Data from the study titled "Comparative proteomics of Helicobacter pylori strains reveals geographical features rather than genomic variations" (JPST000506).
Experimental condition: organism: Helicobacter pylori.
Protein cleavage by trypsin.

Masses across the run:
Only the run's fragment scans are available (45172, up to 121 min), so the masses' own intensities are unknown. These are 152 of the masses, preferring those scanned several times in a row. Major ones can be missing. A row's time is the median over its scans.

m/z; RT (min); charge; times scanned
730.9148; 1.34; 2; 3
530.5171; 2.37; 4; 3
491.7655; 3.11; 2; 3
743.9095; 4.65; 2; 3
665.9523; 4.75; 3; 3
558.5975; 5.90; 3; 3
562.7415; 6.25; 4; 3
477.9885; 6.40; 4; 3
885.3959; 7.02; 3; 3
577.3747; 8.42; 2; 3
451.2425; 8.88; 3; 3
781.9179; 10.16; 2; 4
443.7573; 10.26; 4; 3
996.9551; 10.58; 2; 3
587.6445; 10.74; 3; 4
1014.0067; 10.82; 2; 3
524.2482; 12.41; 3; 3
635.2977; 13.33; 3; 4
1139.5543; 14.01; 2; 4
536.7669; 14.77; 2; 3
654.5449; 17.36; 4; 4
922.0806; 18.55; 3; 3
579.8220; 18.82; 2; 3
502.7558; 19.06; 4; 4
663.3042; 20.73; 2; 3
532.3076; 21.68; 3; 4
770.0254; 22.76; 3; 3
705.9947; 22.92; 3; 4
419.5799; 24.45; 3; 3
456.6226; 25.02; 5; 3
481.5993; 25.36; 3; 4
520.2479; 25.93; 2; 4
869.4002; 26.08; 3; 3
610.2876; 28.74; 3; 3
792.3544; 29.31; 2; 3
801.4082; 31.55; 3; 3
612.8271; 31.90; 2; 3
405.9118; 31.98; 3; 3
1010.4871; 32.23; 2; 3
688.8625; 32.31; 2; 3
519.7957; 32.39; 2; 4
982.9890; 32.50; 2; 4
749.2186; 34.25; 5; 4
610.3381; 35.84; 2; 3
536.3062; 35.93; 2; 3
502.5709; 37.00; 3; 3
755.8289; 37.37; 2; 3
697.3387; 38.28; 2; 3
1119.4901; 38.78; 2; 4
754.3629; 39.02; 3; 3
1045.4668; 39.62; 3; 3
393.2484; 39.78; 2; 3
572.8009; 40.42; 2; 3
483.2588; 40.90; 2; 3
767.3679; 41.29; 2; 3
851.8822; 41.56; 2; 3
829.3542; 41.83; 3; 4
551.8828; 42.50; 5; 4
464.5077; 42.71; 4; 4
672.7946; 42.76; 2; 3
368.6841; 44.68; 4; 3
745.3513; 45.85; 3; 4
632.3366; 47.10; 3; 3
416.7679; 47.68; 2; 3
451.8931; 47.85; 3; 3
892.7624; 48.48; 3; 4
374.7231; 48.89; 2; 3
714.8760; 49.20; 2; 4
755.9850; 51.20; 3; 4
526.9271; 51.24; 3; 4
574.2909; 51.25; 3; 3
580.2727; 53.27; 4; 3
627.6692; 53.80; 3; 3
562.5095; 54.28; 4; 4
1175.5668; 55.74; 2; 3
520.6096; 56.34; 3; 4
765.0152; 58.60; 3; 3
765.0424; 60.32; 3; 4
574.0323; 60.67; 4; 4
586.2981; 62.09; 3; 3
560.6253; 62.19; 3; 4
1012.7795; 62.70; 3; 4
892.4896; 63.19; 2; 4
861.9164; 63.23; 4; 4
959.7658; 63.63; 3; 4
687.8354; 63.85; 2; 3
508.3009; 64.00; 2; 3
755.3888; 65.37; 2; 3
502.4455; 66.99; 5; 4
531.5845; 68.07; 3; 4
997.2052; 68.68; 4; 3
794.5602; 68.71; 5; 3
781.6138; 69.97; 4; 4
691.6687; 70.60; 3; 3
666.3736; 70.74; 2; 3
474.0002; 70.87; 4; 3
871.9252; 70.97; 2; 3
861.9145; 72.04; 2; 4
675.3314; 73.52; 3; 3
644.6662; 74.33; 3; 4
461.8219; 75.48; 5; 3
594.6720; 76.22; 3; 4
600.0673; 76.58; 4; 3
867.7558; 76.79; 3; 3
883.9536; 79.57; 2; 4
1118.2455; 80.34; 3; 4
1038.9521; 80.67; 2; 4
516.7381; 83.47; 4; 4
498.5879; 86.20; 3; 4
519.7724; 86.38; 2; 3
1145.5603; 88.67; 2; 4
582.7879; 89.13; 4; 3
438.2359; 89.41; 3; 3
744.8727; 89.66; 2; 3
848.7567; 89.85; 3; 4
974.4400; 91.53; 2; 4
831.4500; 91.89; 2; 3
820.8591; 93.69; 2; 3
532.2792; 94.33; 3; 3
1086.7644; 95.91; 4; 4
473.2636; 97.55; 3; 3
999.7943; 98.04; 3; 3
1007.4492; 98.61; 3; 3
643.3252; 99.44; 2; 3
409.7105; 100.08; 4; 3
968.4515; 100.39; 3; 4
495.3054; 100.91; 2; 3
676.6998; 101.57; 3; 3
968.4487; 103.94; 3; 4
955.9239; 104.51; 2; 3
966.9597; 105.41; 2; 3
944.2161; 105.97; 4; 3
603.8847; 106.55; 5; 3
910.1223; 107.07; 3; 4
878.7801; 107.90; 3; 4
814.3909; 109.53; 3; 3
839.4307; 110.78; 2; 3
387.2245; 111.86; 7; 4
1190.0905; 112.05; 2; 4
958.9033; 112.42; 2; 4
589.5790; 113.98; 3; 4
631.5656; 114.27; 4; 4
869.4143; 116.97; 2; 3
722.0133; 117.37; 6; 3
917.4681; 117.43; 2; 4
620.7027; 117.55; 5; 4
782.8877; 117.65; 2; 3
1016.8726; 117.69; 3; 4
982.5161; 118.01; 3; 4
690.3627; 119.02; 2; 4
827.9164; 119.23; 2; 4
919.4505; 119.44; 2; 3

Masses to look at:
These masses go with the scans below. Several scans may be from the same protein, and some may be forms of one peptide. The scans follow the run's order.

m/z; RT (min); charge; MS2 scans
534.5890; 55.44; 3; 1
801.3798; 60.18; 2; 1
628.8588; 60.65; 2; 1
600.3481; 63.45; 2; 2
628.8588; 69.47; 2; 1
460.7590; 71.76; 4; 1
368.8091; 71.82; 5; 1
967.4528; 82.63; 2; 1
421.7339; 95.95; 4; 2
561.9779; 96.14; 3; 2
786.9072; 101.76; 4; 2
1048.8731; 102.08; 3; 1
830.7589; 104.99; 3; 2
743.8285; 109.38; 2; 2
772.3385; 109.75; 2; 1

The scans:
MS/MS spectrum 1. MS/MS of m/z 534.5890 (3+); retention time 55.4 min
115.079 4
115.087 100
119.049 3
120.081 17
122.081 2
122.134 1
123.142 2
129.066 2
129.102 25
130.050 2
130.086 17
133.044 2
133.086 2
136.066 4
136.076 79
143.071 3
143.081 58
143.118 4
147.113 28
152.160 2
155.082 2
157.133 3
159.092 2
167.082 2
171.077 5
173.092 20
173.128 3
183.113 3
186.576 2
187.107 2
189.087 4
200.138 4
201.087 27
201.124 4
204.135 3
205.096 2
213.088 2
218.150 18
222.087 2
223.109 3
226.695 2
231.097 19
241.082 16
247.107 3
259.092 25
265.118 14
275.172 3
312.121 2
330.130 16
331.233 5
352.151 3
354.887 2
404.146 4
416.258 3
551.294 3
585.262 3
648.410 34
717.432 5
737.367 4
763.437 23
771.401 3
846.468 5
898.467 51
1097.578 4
Leading candidate: EEASKFFMDLADAK
Probability correct: 55%
Next best: nothing close
Source protein: DNA cytosine methyltransferase (F7218_00205, A0A7K1NY49), if the peptide is right
Fragment ions:
  120.081 imm. F
  129.102 y1-H2O
  130.086 y1-NH3
  147.113 y1
  200.138 y2-H2O
  201.124 y2-NH3
  218.150 y2
  231.097 a2
  241.082 b2-H2O
  259.092 b2
  312.121 b3-H2O
  330.130 b3

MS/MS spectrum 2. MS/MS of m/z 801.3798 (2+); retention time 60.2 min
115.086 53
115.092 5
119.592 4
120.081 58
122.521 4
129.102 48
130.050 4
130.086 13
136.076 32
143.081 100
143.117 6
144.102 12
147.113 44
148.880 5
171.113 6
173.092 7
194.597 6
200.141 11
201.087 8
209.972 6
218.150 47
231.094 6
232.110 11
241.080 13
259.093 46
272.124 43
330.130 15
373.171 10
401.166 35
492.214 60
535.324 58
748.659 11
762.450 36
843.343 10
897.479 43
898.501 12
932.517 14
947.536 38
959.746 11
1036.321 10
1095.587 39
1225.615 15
Leading candidate: EEASKFFMDLADAK
Probability correct: 70%
Next best: nothing close
Source protein: DNA cytosine methyltransferase (F7218_00205, A0A7K1NY49), if the peptide is right
Fragment ions:
  120.081 imm. F
  129.102 y1-H2O
  130.086 y1-NH3
  147.113 y1
  200.141 y2-H2O
  218.150 y2
  231.094 a2
  241.080 b2-H2O
  259.093 b2
  330.130 b3

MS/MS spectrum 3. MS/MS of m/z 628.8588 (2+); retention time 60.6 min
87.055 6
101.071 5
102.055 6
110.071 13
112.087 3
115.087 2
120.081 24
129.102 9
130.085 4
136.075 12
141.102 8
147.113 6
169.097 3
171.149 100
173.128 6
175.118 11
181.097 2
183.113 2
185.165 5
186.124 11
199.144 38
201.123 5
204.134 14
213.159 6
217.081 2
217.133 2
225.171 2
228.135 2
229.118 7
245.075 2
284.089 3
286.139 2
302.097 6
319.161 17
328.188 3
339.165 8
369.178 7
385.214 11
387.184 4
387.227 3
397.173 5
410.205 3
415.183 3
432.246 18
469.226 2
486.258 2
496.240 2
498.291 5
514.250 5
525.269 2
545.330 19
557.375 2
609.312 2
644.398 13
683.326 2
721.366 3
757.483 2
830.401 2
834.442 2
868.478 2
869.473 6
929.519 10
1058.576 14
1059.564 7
Leading candidate: VVEGDIVLLD(cam)K
Probability correct: 70%
Next best: nothing close
Source protein: Large ribosomal subunit protein bL21 (rplU, P56046), if the peptide is right
Fragment ions:
  102.055 imm. E
  129.102 y1-H2O
  130.085 y1-NH3
  147.113 y1
  171.149 a2
  185.165 internal IV-CO
  199.144 b2
  201.123 internal VE-CO
  213.159 internal IV
  229.118 internal VE
  284.089 internal EGD-H2O
  286.139 internal LD(cam)
  302.097 internal EGD
  319.161 y2
  328.188 b3
  415.183 internal EGDI
  432.246 y3
  498.291 internal VLLD(cam)
  545.330 y4
  644.398 y5
  757.483 y6
  1058.576 y9

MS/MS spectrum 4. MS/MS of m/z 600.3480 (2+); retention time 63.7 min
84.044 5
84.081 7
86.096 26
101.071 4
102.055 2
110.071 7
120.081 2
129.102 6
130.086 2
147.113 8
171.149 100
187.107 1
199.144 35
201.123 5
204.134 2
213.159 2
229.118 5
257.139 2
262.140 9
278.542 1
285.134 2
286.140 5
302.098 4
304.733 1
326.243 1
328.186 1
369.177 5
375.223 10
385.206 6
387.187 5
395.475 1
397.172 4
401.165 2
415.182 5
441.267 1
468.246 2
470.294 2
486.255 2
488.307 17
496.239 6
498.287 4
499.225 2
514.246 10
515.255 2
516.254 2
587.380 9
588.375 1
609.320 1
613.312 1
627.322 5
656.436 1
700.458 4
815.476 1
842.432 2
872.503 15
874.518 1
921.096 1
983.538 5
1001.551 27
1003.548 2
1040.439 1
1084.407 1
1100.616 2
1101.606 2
Leading candidate: VVEGDIVLLDK
Probability correct: 99%
Next best: nothing close
Source protein: Large ribosomal subunit protein bL21 (rplU, P56046)
Fragment ions:
  84.044 imm. E-H2O
  84.081 imm. K-NH3
  86.096 imm. L/I
  102.055 imm. E
  129.102 y1-H2O
  130.086 y1-NH3
  147.113 y1
  171.149 a2
  199.144 b2
  201.123 internal VE-CO
  213.159 internal IV
  229.118 internal VE
  262.140 y2
  286.140 internal VEG
  302.098 internal EGD
  326.243 internal IVL
  328.186 b3
  375.223 y3
  385.206 b4
  401.165 internal VEGD
  415.182 internal EGDI
  441.267 internal DIVL
  470.294 y4-H2O
  488.307 y4
  587.380 y5
  613.312 b6
  700.458 y6
  815.476 y7
  872.503 y8
  983.538 y9-H2O
  1001.551 y9
  1100.616 y10

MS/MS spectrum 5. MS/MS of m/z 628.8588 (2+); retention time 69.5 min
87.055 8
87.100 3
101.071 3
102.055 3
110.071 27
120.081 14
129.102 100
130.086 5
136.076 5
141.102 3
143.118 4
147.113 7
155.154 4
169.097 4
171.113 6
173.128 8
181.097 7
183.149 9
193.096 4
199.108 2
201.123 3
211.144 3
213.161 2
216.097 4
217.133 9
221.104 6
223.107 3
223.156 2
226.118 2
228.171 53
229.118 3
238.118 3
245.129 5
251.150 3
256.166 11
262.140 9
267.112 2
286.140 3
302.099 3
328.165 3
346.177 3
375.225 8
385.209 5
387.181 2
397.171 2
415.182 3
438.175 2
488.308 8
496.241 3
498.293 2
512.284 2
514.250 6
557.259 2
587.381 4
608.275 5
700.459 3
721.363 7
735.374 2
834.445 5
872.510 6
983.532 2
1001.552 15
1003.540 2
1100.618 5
Relative to scan 4, this peptide measures about 57.02 Da heavier. Shared peaks include that scan's y2, y3, y4, y5, y6, y8, y9 and y10. Moved by the same mass: that scan's b2 to 256.166, b3 to 385.209.
Leading candidate: (cam)-VVEGDIVLLDK
Probability correct: 90%
Next best: nothing close
Source protein: Large ribosomal subunit protein bL21 (rplU, P56046)
Fragment ions:
  102.055 imm. E
  129.102 a1
  130.086 y1-NH3
  147.113 y1
  201.123 internal VE-CO
  213.161 internal IV
  228.171 a2
  229.118 internal VE
  256.166 b2
  262.140 y2
  286.140 internal VEG
  302.099 internal EGD
  375.225 y3
  385.209 b3
  415.182 internal EGDI
  488.308 y4
  557.259 b5
  587.381 y5
  700.459 y6
  872.510 y8
  1001.552 y9
  1100.618 y10

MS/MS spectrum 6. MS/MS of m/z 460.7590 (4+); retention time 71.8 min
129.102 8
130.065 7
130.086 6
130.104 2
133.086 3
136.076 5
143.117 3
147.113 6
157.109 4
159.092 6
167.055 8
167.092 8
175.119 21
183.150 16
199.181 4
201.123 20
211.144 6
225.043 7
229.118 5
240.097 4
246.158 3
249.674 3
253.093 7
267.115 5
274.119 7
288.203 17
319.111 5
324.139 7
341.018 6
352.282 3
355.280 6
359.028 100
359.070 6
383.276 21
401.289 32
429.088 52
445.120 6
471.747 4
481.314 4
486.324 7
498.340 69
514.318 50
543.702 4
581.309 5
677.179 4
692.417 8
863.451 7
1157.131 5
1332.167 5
Leading candidate: RLIMPHDWVGHPLLR
Probability correct: 99%
Next best: nothing close
Source protein: NADH-quinone oxidoreductase (DD751_06400, A0A439BFQ4)
Fragment ions:
  157.109 y1-H2O
  159.092 imm. W
  175.119 y1
  183.150 internal PL-CO
  211.144 internal PL
  249.674 y4^2
  253.093 internal HD
  288.203 y2
  355.280 a3
  383.276 b3
  401.289 y3
  481.314 y4-NH3
  486.324 a4
  498.340 y4
  514.318 b4
  692.417 y6
  863.451 b7

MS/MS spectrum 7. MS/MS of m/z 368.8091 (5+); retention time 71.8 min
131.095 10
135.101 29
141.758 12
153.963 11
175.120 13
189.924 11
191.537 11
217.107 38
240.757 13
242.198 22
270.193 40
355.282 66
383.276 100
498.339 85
The same neutral mass as scan 6, at another charge and at about the same time. Recurring here: scan 6's b3, y1 and y4.
Leading candidate: RLIMPHDWVGHPLLR
Probability correct: 90%
Next best: nothing close
Source protein: NADH-quinone oxidoreductase (DD751_06400, A0A439BFQ4)
Fragment ions:
  175.120 y1
  242.198 a2
  270.193 b2
  355.282 a3
  383.276 b3
  498.339 y4

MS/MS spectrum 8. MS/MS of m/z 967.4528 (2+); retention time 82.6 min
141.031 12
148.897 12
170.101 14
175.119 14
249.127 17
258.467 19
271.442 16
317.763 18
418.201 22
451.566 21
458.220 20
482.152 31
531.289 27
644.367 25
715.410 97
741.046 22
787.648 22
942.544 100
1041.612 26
Leading candidate: ENDTGSC(cam)EVQVALLNER
Probability correct: 90%
Next best: nothing close
Source protein: Small ribosomal subunit protein uS15 (rpsO, P56022)
Fragment ions:
  175.119 y1
  418.201 y3
  531.289 y4
  644.367 y5
  715.410 y6
  942.544 y8
  1041.612 y9

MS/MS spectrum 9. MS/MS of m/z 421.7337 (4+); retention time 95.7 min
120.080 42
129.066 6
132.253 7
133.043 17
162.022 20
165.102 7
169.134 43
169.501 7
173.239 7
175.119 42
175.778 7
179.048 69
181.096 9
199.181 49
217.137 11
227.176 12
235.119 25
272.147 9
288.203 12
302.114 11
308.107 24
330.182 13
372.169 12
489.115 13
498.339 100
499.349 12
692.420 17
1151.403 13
Relative to scan 6, this peptide measures about 156.10 Da lighter. Recurring here: scan 6's y1, y2, y4 and y6. Shifted by that mass: that scan's b3 to 227.176 (b2 here).
Leading candidate: LIMPHDWVGHPLLR
Probability correct: 90%
Next best: nothing close
Source protein: NADH-quinone oxidoreductase (DD751_06400, A0A439BFQ4)
Fragment ions:
  175.119 y1
  199.181 a2
  227.176 b2
  288.203 y2
  498.339 y4
  692.420 y6

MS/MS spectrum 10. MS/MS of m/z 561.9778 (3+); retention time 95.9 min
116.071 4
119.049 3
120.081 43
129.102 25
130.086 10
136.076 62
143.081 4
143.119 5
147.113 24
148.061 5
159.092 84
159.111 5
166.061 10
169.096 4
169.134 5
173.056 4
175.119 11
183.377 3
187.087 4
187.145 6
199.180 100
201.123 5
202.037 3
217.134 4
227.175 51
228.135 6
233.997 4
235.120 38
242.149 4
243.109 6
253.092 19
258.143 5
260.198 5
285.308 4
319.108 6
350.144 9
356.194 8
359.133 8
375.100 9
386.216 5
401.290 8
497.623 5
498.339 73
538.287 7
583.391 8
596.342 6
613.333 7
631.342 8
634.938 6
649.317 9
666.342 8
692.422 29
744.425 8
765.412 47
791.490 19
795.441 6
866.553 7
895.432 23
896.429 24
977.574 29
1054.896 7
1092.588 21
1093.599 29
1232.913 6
The same neutral mass as scan 9, at another charge and at about the same time. Recurring here: scan 9's b2, y1, y4 and y6.
Leading candidate: LIMPHDWVGHPLLR
Probability correct: 99%
Next best: nothing close
Source protein: NADH-quinone oxidoreductase (DD751_06400, A0A439BFQ4)
Fragment ions:
  159.092 imm. W
  175.119 y1
  199.180 a2
  227.175 b2
  235.120 internal PH
  253.092 internal HD
  350.144 internal PHD
  401.290 y3
  498.339 y4
  538.287 y9-NH3^2
  692.422 y6
  791.490 y7
  977.574 y8
  1092.588 y9

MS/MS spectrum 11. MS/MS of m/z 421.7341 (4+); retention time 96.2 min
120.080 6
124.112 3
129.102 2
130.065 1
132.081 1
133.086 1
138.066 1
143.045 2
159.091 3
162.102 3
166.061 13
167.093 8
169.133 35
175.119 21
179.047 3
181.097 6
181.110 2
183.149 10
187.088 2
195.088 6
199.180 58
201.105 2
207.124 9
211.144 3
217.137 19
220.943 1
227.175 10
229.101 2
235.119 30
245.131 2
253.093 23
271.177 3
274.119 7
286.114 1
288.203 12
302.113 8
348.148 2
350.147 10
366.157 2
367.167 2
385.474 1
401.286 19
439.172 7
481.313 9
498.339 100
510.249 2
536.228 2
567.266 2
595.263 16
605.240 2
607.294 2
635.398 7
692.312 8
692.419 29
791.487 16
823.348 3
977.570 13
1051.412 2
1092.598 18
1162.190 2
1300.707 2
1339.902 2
Same precursor as scan 9. The peaks in common include scan 9's b2, y1, y2, y4 and y6.
Leading candidate: LIMPHDWVGHPLLR
Probability correct: 99%
Next best: nothing close
Source protein: NADH-quinone oxidoreductase (DD751_06400, A0A439BFQ4)
Fragment ions:
  159.091 imm. W
  167.093 internal GH-CO
  175.119 y1
  183.149 internal PL-CO
  195.088 internal GH
  199.180 a2
  201.105 internal MP-CO
  207.124 internal PH-CO
  211.144 internal PL
  217.137 internal IM-CO
  227.175 b2
  229.101 internal MP
  235.119 internal PH
  245.131 internal IM
  253.093 internal HD
  271.177 y2-NH3
  274.119 internal DW-CO
  288.203 y2
  302.113 internal DW
  350.147 internal PHD
  366.157 internal MPH
  401.286 y3
  439.172 internal HDW
  481.313 y4-NH3
  498.339 y4
  536.228 internal PHDW
  635.398 y5
  692.312 internal PHDWVG
  692.419 y6
  791.487 y7
  977.570 y8
  1092.598 y9

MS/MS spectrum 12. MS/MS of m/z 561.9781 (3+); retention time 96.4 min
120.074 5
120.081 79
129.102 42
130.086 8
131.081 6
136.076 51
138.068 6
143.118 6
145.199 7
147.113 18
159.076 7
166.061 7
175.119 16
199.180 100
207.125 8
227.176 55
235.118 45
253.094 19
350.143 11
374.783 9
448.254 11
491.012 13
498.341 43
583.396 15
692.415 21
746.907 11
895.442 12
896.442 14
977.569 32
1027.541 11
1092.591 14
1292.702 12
The same precursor as scan 10. The peaks in common include that scan's b2, y1, y4, y6, y8 and y9.
Leading candidate: LIMPHDWVGHPLLR
Probability correct: 90%
Next best: nothing close
Source protein: NADH-quinone oxidoreductase (DD751_06400, A0A439BFQ4)
Fragment ions:
  175.119 y1
  199.180 a2
  227.176 b2
  498.341 y4
  692.415 y6
  977.569 y8
  1092.591 y9

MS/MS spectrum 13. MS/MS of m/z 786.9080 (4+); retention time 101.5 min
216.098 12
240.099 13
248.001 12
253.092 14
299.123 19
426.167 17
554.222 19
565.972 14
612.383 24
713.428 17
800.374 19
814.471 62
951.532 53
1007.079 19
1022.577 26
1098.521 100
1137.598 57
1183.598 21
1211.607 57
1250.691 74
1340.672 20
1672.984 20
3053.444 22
Leading candidate: AQEVAREENAIQQENAIIDAHTTPLINR
Probability correct: 90%
Next best: nothing close
Source protein: Lipoprotein (B0X41_05840, A0AB36KCX2)
Fragment ions:
  612.383 y5
  713.428 y6
  814.471 y7
  951.532 y8
  1022.577 y9
  1098.521 b10
  1137.598 y10
  1211.607 b11
  1250.691 y11

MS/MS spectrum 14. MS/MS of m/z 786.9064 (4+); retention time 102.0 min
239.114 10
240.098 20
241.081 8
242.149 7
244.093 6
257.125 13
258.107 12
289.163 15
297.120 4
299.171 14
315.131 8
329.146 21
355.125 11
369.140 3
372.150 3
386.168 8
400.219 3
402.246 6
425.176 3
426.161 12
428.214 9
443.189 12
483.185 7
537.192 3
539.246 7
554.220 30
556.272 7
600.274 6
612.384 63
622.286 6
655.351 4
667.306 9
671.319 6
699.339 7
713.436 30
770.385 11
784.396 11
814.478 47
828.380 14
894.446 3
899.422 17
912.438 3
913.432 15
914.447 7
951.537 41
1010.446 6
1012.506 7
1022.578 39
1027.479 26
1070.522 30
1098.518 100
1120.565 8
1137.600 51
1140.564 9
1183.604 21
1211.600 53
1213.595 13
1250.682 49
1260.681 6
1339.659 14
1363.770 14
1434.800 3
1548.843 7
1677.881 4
The same precursor as scan 13. Recurring here: scan 13's b11, y5, y6, y7, y8, y9, y10 and y11.
Leading candidate: AQEVAREENAIQQENAIIDAHTTPLINR
Probability correct: 99%
Next best: nothing close
Source protein: Lipoprotein (B0X41_05840, A0AB36KCX2)
Fragment ions:
  239.114 internal HT
  240.098 internal QE-H2O
  242.149 internal IQ
  244.093 internal EN
  257.125 internal QQ
  258.107 internal QE
  289.163 y2
  297.120 internal ENA-H2O
  299.171 internal NAI
  315.131 internal ENA
  329.146 b3
  372.150 internal QEN
  386.168 internal QQE
  400.219 a4
  402.246 y3
  425.176 internal DAHT
  428.214 b4
  443.189 internal QENA
  612.384 y5
  655.351 b6
  713.436 y6
  784.396 b7
  814.478 y7
  913.432 b8
  951.537 y8
  1010.446 b9-NH3
  1022.578 y9
  1027.479 b9
  1070.522 a10
  1098.518 b10
  1120.565 y10-NH3
  1137.600 y10
  1183.604 a11
  1211.600 b11
  1250.682 y11
  1339.659 b12
  1363.770 y12
  1434.800 y13
  1548.843 y14
  1677.881 y15

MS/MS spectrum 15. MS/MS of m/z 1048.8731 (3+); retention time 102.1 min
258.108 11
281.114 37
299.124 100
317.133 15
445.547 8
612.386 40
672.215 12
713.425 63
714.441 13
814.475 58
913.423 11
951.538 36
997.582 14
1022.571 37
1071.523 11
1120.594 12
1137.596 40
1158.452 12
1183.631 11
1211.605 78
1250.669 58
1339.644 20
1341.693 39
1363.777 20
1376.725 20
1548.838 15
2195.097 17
Same neutral mass as scan 14, at another charge and at about the same time. Recurring here: that scan's y6, y7, y8, y9, y10, y11, y12 and y14.
Leading candidate: AQEVAREENAIQQENAIIDAHTTPLINR
Probability correct: 90%
Next best: nothing close
Source protein: Lipoprotein (B0X41_05840, A0AB36KCX2)
Fragment ions:
  258.108 internal QE
  612.386 y5
  713.425 y6
  814.475 y7
  913.423 b8
  951.538 y8
  1022.571 y9
  1120.594 y10-NH3
  1137.596 y10
  1211.605 b11
  1250.669 y11
  1339.644 b12
  1363.777 y12
  1548.838 y14

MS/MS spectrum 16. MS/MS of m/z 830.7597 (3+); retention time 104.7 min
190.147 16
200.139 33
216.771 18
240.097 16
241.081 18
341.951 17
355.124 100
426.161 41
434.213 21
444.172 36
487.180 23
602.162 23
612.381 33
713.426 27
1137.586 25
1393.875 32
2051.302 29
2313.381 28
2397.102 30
Against scan 14, this peptide measures about 654.34 Da lighter. The peaks in common include that scan's y5, y6 and y10. Moved by the same mass: scan 14's b10 to 444.172 (b4 here).
Leading candidate: EENAIQQENAIIDAHTTPLINR
Probability correct: 60%
Next best: nothing close
Source protein: Lipoprotein (B0X41_05840, A0AB36KCX2), if the peptide is right
Fragment ions:
  241.081 b2-H2O
  355.124 b3-H2O
  426.161 b4-H2O
  444.172 b4
  612.381 y5
  713.426 y6
  1137.586 y10

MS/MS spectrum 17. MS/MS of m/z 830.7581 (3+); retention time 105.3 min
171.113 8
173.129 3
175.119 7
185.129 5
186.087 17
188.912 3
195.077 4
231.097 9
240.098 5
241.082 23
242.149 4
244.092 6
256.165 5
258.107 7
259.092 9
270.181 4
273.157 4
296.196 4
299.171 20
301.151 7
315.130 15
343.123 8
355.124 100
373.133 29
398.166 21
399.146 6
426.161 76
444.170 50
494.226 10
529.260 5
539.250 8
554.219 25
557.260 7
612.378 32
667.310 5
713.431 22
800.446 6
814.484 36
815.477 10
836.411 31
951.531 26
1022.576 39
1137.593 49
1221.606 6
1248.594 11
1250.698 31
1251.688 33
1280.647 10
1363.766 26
Relative to scan 14, this peptide measures about 654.34 Da lighter. Shared peaks include that scan's y5, y6, y7, y8, y9, y10, y11 and y12. Moved by the same mass: that scan's b8 to 259.092 (b2 here), b9 to 373.133 (b3 here), b10 to 444.170 (b4 here), b11 to 557.260 (b5 here).
Leading candidate: EENAIQQENAIIDAHTTPLINR
Probability correct: 99%
Next best: nothing close
Source protein: Lipoprotein (B0X41_05840, A0AB36KCX2)
Fragment ions:
  175.119 y1
  185.129 internal AI
  186.087 internal NA
  231.097 a2
  240.098 internal QE-H2O
  241.082 b2-H2O
  242.149 internal IQ
  244.092 internal EN
  258.107 internal QE
  259.092 b2
  299.171 internal NAI
  315.130 internal ENA
  355.124 b3-H2O
  373.133 b3
  426.161 b4-H2O
  444.170 b4
  529.260 a5
  539.250 b5-H2O
  557.260 b5
  612.378 y5
  667.310 b6-H2O
  713.431 y6
  814.484 y7
  951.531 y8
  1022.576 y9
  1137.593 y10
  1250.698 y11
  1363.766 y12

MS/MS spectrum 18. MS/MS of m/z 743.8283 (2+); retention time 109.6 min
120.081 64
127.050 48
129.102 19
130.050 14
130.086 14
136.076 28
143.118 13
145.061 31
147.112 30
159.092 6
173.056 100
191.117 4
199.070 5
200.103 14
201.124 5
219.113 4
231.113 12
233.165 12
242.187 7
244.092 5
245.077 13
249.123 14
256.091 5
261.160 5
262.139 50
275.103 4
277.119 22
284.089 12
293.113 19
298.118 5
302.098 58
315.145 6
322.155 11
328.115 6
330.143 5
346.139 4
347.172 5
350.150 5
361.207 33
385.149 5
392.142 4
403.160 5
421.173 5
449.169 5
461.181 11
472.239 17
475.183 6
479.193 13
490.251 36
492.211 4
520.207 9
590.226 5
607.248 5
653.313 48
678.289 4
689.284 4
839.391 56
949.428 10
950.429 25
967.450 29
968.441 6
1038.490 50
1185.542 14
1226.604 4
Leading candidate: GDEFAQWYEVDK
Probability correct: 99%
Next best: nothing close
Source protein: NADH-quinone oxidoreductase (DD751_06400, A0A439BFQ4)
Fragment ions:
  120.081 imm. F
  129.102 y1-H2O
  130.086 y1-NH3
  136.076 imm. Y
  145.061 a2
  147.112 y1
  159.092 imm. W
  173.056 b2
  191.117 internal FA-CO
  200.103 internal AQ
  219.113 internal FA
  245.077 internal DE
  249.123 internal EF-CO
  262.139 y2
  275.103 internal YE-H2O
  277.119 internal EF
  284.089 b3-H2O
  293.113 internal YE
  302.098 b3
  315.145 internal QW
  322.155 internal WY-CO
  347.172 internal FAQ
  350.150 internal WY
  361.207 y3
  392.142 internal DEF
  421.173 a4
  449.169 b4
  461.181 internal WYE-H2O
  472.239 y4-H2O
  479.193 internal WYE
  490.251 y4
  492.211 a5
  520.207 b5
  607.248 internal QWYE
  653.313 y5
  839.391 y6
  950.429 y7-NH3
  967.450 y7
  1038.490 y8

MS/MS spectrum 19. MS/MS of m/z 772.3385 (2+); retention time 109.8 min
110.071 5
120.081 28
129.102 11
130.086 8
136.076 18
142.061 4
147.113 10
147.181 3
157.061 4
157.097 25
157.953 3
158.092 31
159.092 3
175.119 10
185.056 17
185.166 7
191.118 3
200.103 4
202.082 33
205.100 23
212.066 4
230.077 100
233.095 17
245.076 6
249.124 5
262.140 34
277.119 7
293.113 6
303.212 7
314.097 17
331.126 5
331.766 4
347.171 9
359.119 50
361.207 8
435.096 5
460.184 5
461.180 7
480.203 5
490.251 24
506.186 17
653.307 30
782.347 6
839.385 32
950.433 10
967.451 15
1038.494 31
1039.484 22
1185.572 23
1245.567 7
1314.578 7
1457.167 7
Relative to scan 18, the neutral mass is about 57.02 Da heavier. Shared peaks include scan 18's y1, y2, y3, y4, y5, y6, y7 and y8. Shifted by that mass: scan 18's b2 to 230.077, b3 to 359.119, b4 to 506.186.
Leading candidate: (cam)-GDEFAQWYEVDK
Probability correct: 70%
Next best: GD(cam)EFAQWYEVDK (5%)
Source protein: NADH-quinone oxidoreductase (DD751_06400, A0A439BFQ4), if the peptide is right
Fragment ions for the first candidate:
  120.081 imm. F
  129.102 y1-H2O
  130.086 y1-NH3
  136.076 imm. Y
  147.113 y1
  159.092 imm. W
  200.103 internal AQ
  202.082 a2
  212.066 b2-H2O
  230.077 b2
  245.076 internal DE
  249.124 internal EF-CO
  262.140 y2
  277.119 internal EF
  293.113 internal YE
  331.126 a3
  347.171 internal FAQ
  359.119 b3
  361.207 y3
  490.251 y4
  506.186 b4
  653.307 y5
  839.385 y6
  950.433 y7-NH3
  967.451 y7
  1038.494 y8
  1185.572 y9
  1314.578 y10

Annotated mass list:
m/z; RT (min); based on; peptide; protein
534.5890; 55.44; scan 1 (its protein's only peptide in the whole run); EEASKFFMDLADAK (uncertain); DNA cytosine methyltransferase (A0A7K1NY49), if the peptide is right (rests on one peptide)
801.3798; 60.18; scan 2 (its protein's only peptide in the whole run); EEASKFFMDLADAK (uncertain); DNA cytosine methyltransferase (A0A7K1NY49), if the peptide is right (rests on one peptide)
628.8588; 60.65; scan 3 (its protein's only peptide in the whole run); VVEGDIVLLD(cam)K (uncertain); rplU, if the peptide is right (rests on one peptide)
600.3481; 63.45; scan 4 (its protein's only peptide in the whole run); VVEGDIVLLDK; rplU (rests on one peptide)
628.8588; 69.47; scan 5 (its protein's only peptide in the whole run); (cam)-VVEGDIVLLDK; rplU (rests on one peptide)
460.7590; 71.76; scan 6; RLIMPHDWVGHPLLR; NADH-quinone oxidoreductase (A0A439BFQ4)
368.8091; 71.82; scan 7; RLIMPHDWVGHPLLR; NADH-quinone oxidoreductase (A0A439BFQ4)
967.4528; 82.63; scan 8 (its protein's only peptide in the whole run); ENDTGSC(cam)EVQVALLNER; rpsO (rests on one peptide)
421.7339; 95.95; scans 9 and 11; LIMPHDWVGHPLLR; NADH-quinone oxidoreductase (A0A439BFQ4)
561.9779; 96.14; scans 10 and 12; LIMPHDWVGHPLLR; NADH-quinone oxidoreductase (A0A439BFQ4)
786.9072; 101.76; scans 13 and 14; AQEVAREENAIQQENAIIDAHTTPLINR; Lipoprotein (A0AB36KCX2)
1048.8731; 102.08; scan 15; AQEVAREENAIQQENAIIDAHTTPLINR; Lipoprotein (A0AB36KCX2)
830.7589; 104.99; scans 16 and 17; EENAIQQENAIIDAHTTPLINR; Lipoprotein (A0AB36KCX2)
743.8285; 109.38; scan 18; GDEFAQWYEVDK; NADH-quinone oxidoreductase (A0A439BFQ4)
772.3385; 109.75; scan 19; (cam)-GDEFAQWYEVDK (uncertain); NADH-quinone oxidoreductase (A0A439BFQ4), if the peptide is right

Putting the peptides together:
- Scans 6, 7, 9, 10, 11, 12 and 18: 3 peptides of NADH-quinone oxidoreductase (DD751_06400, A0A439BFQ4). These scans cover residues 164-178 and 184-195 of its 266 residues. Scan 19 may belong here too.
- Scans 13, 14, 15 and 17: 2 peptides of Lipoprotein (B0X41_05840, A0AB36KCX2). These scans cover residues 54-81 of its 150 residues. Scan 16 may belong here too.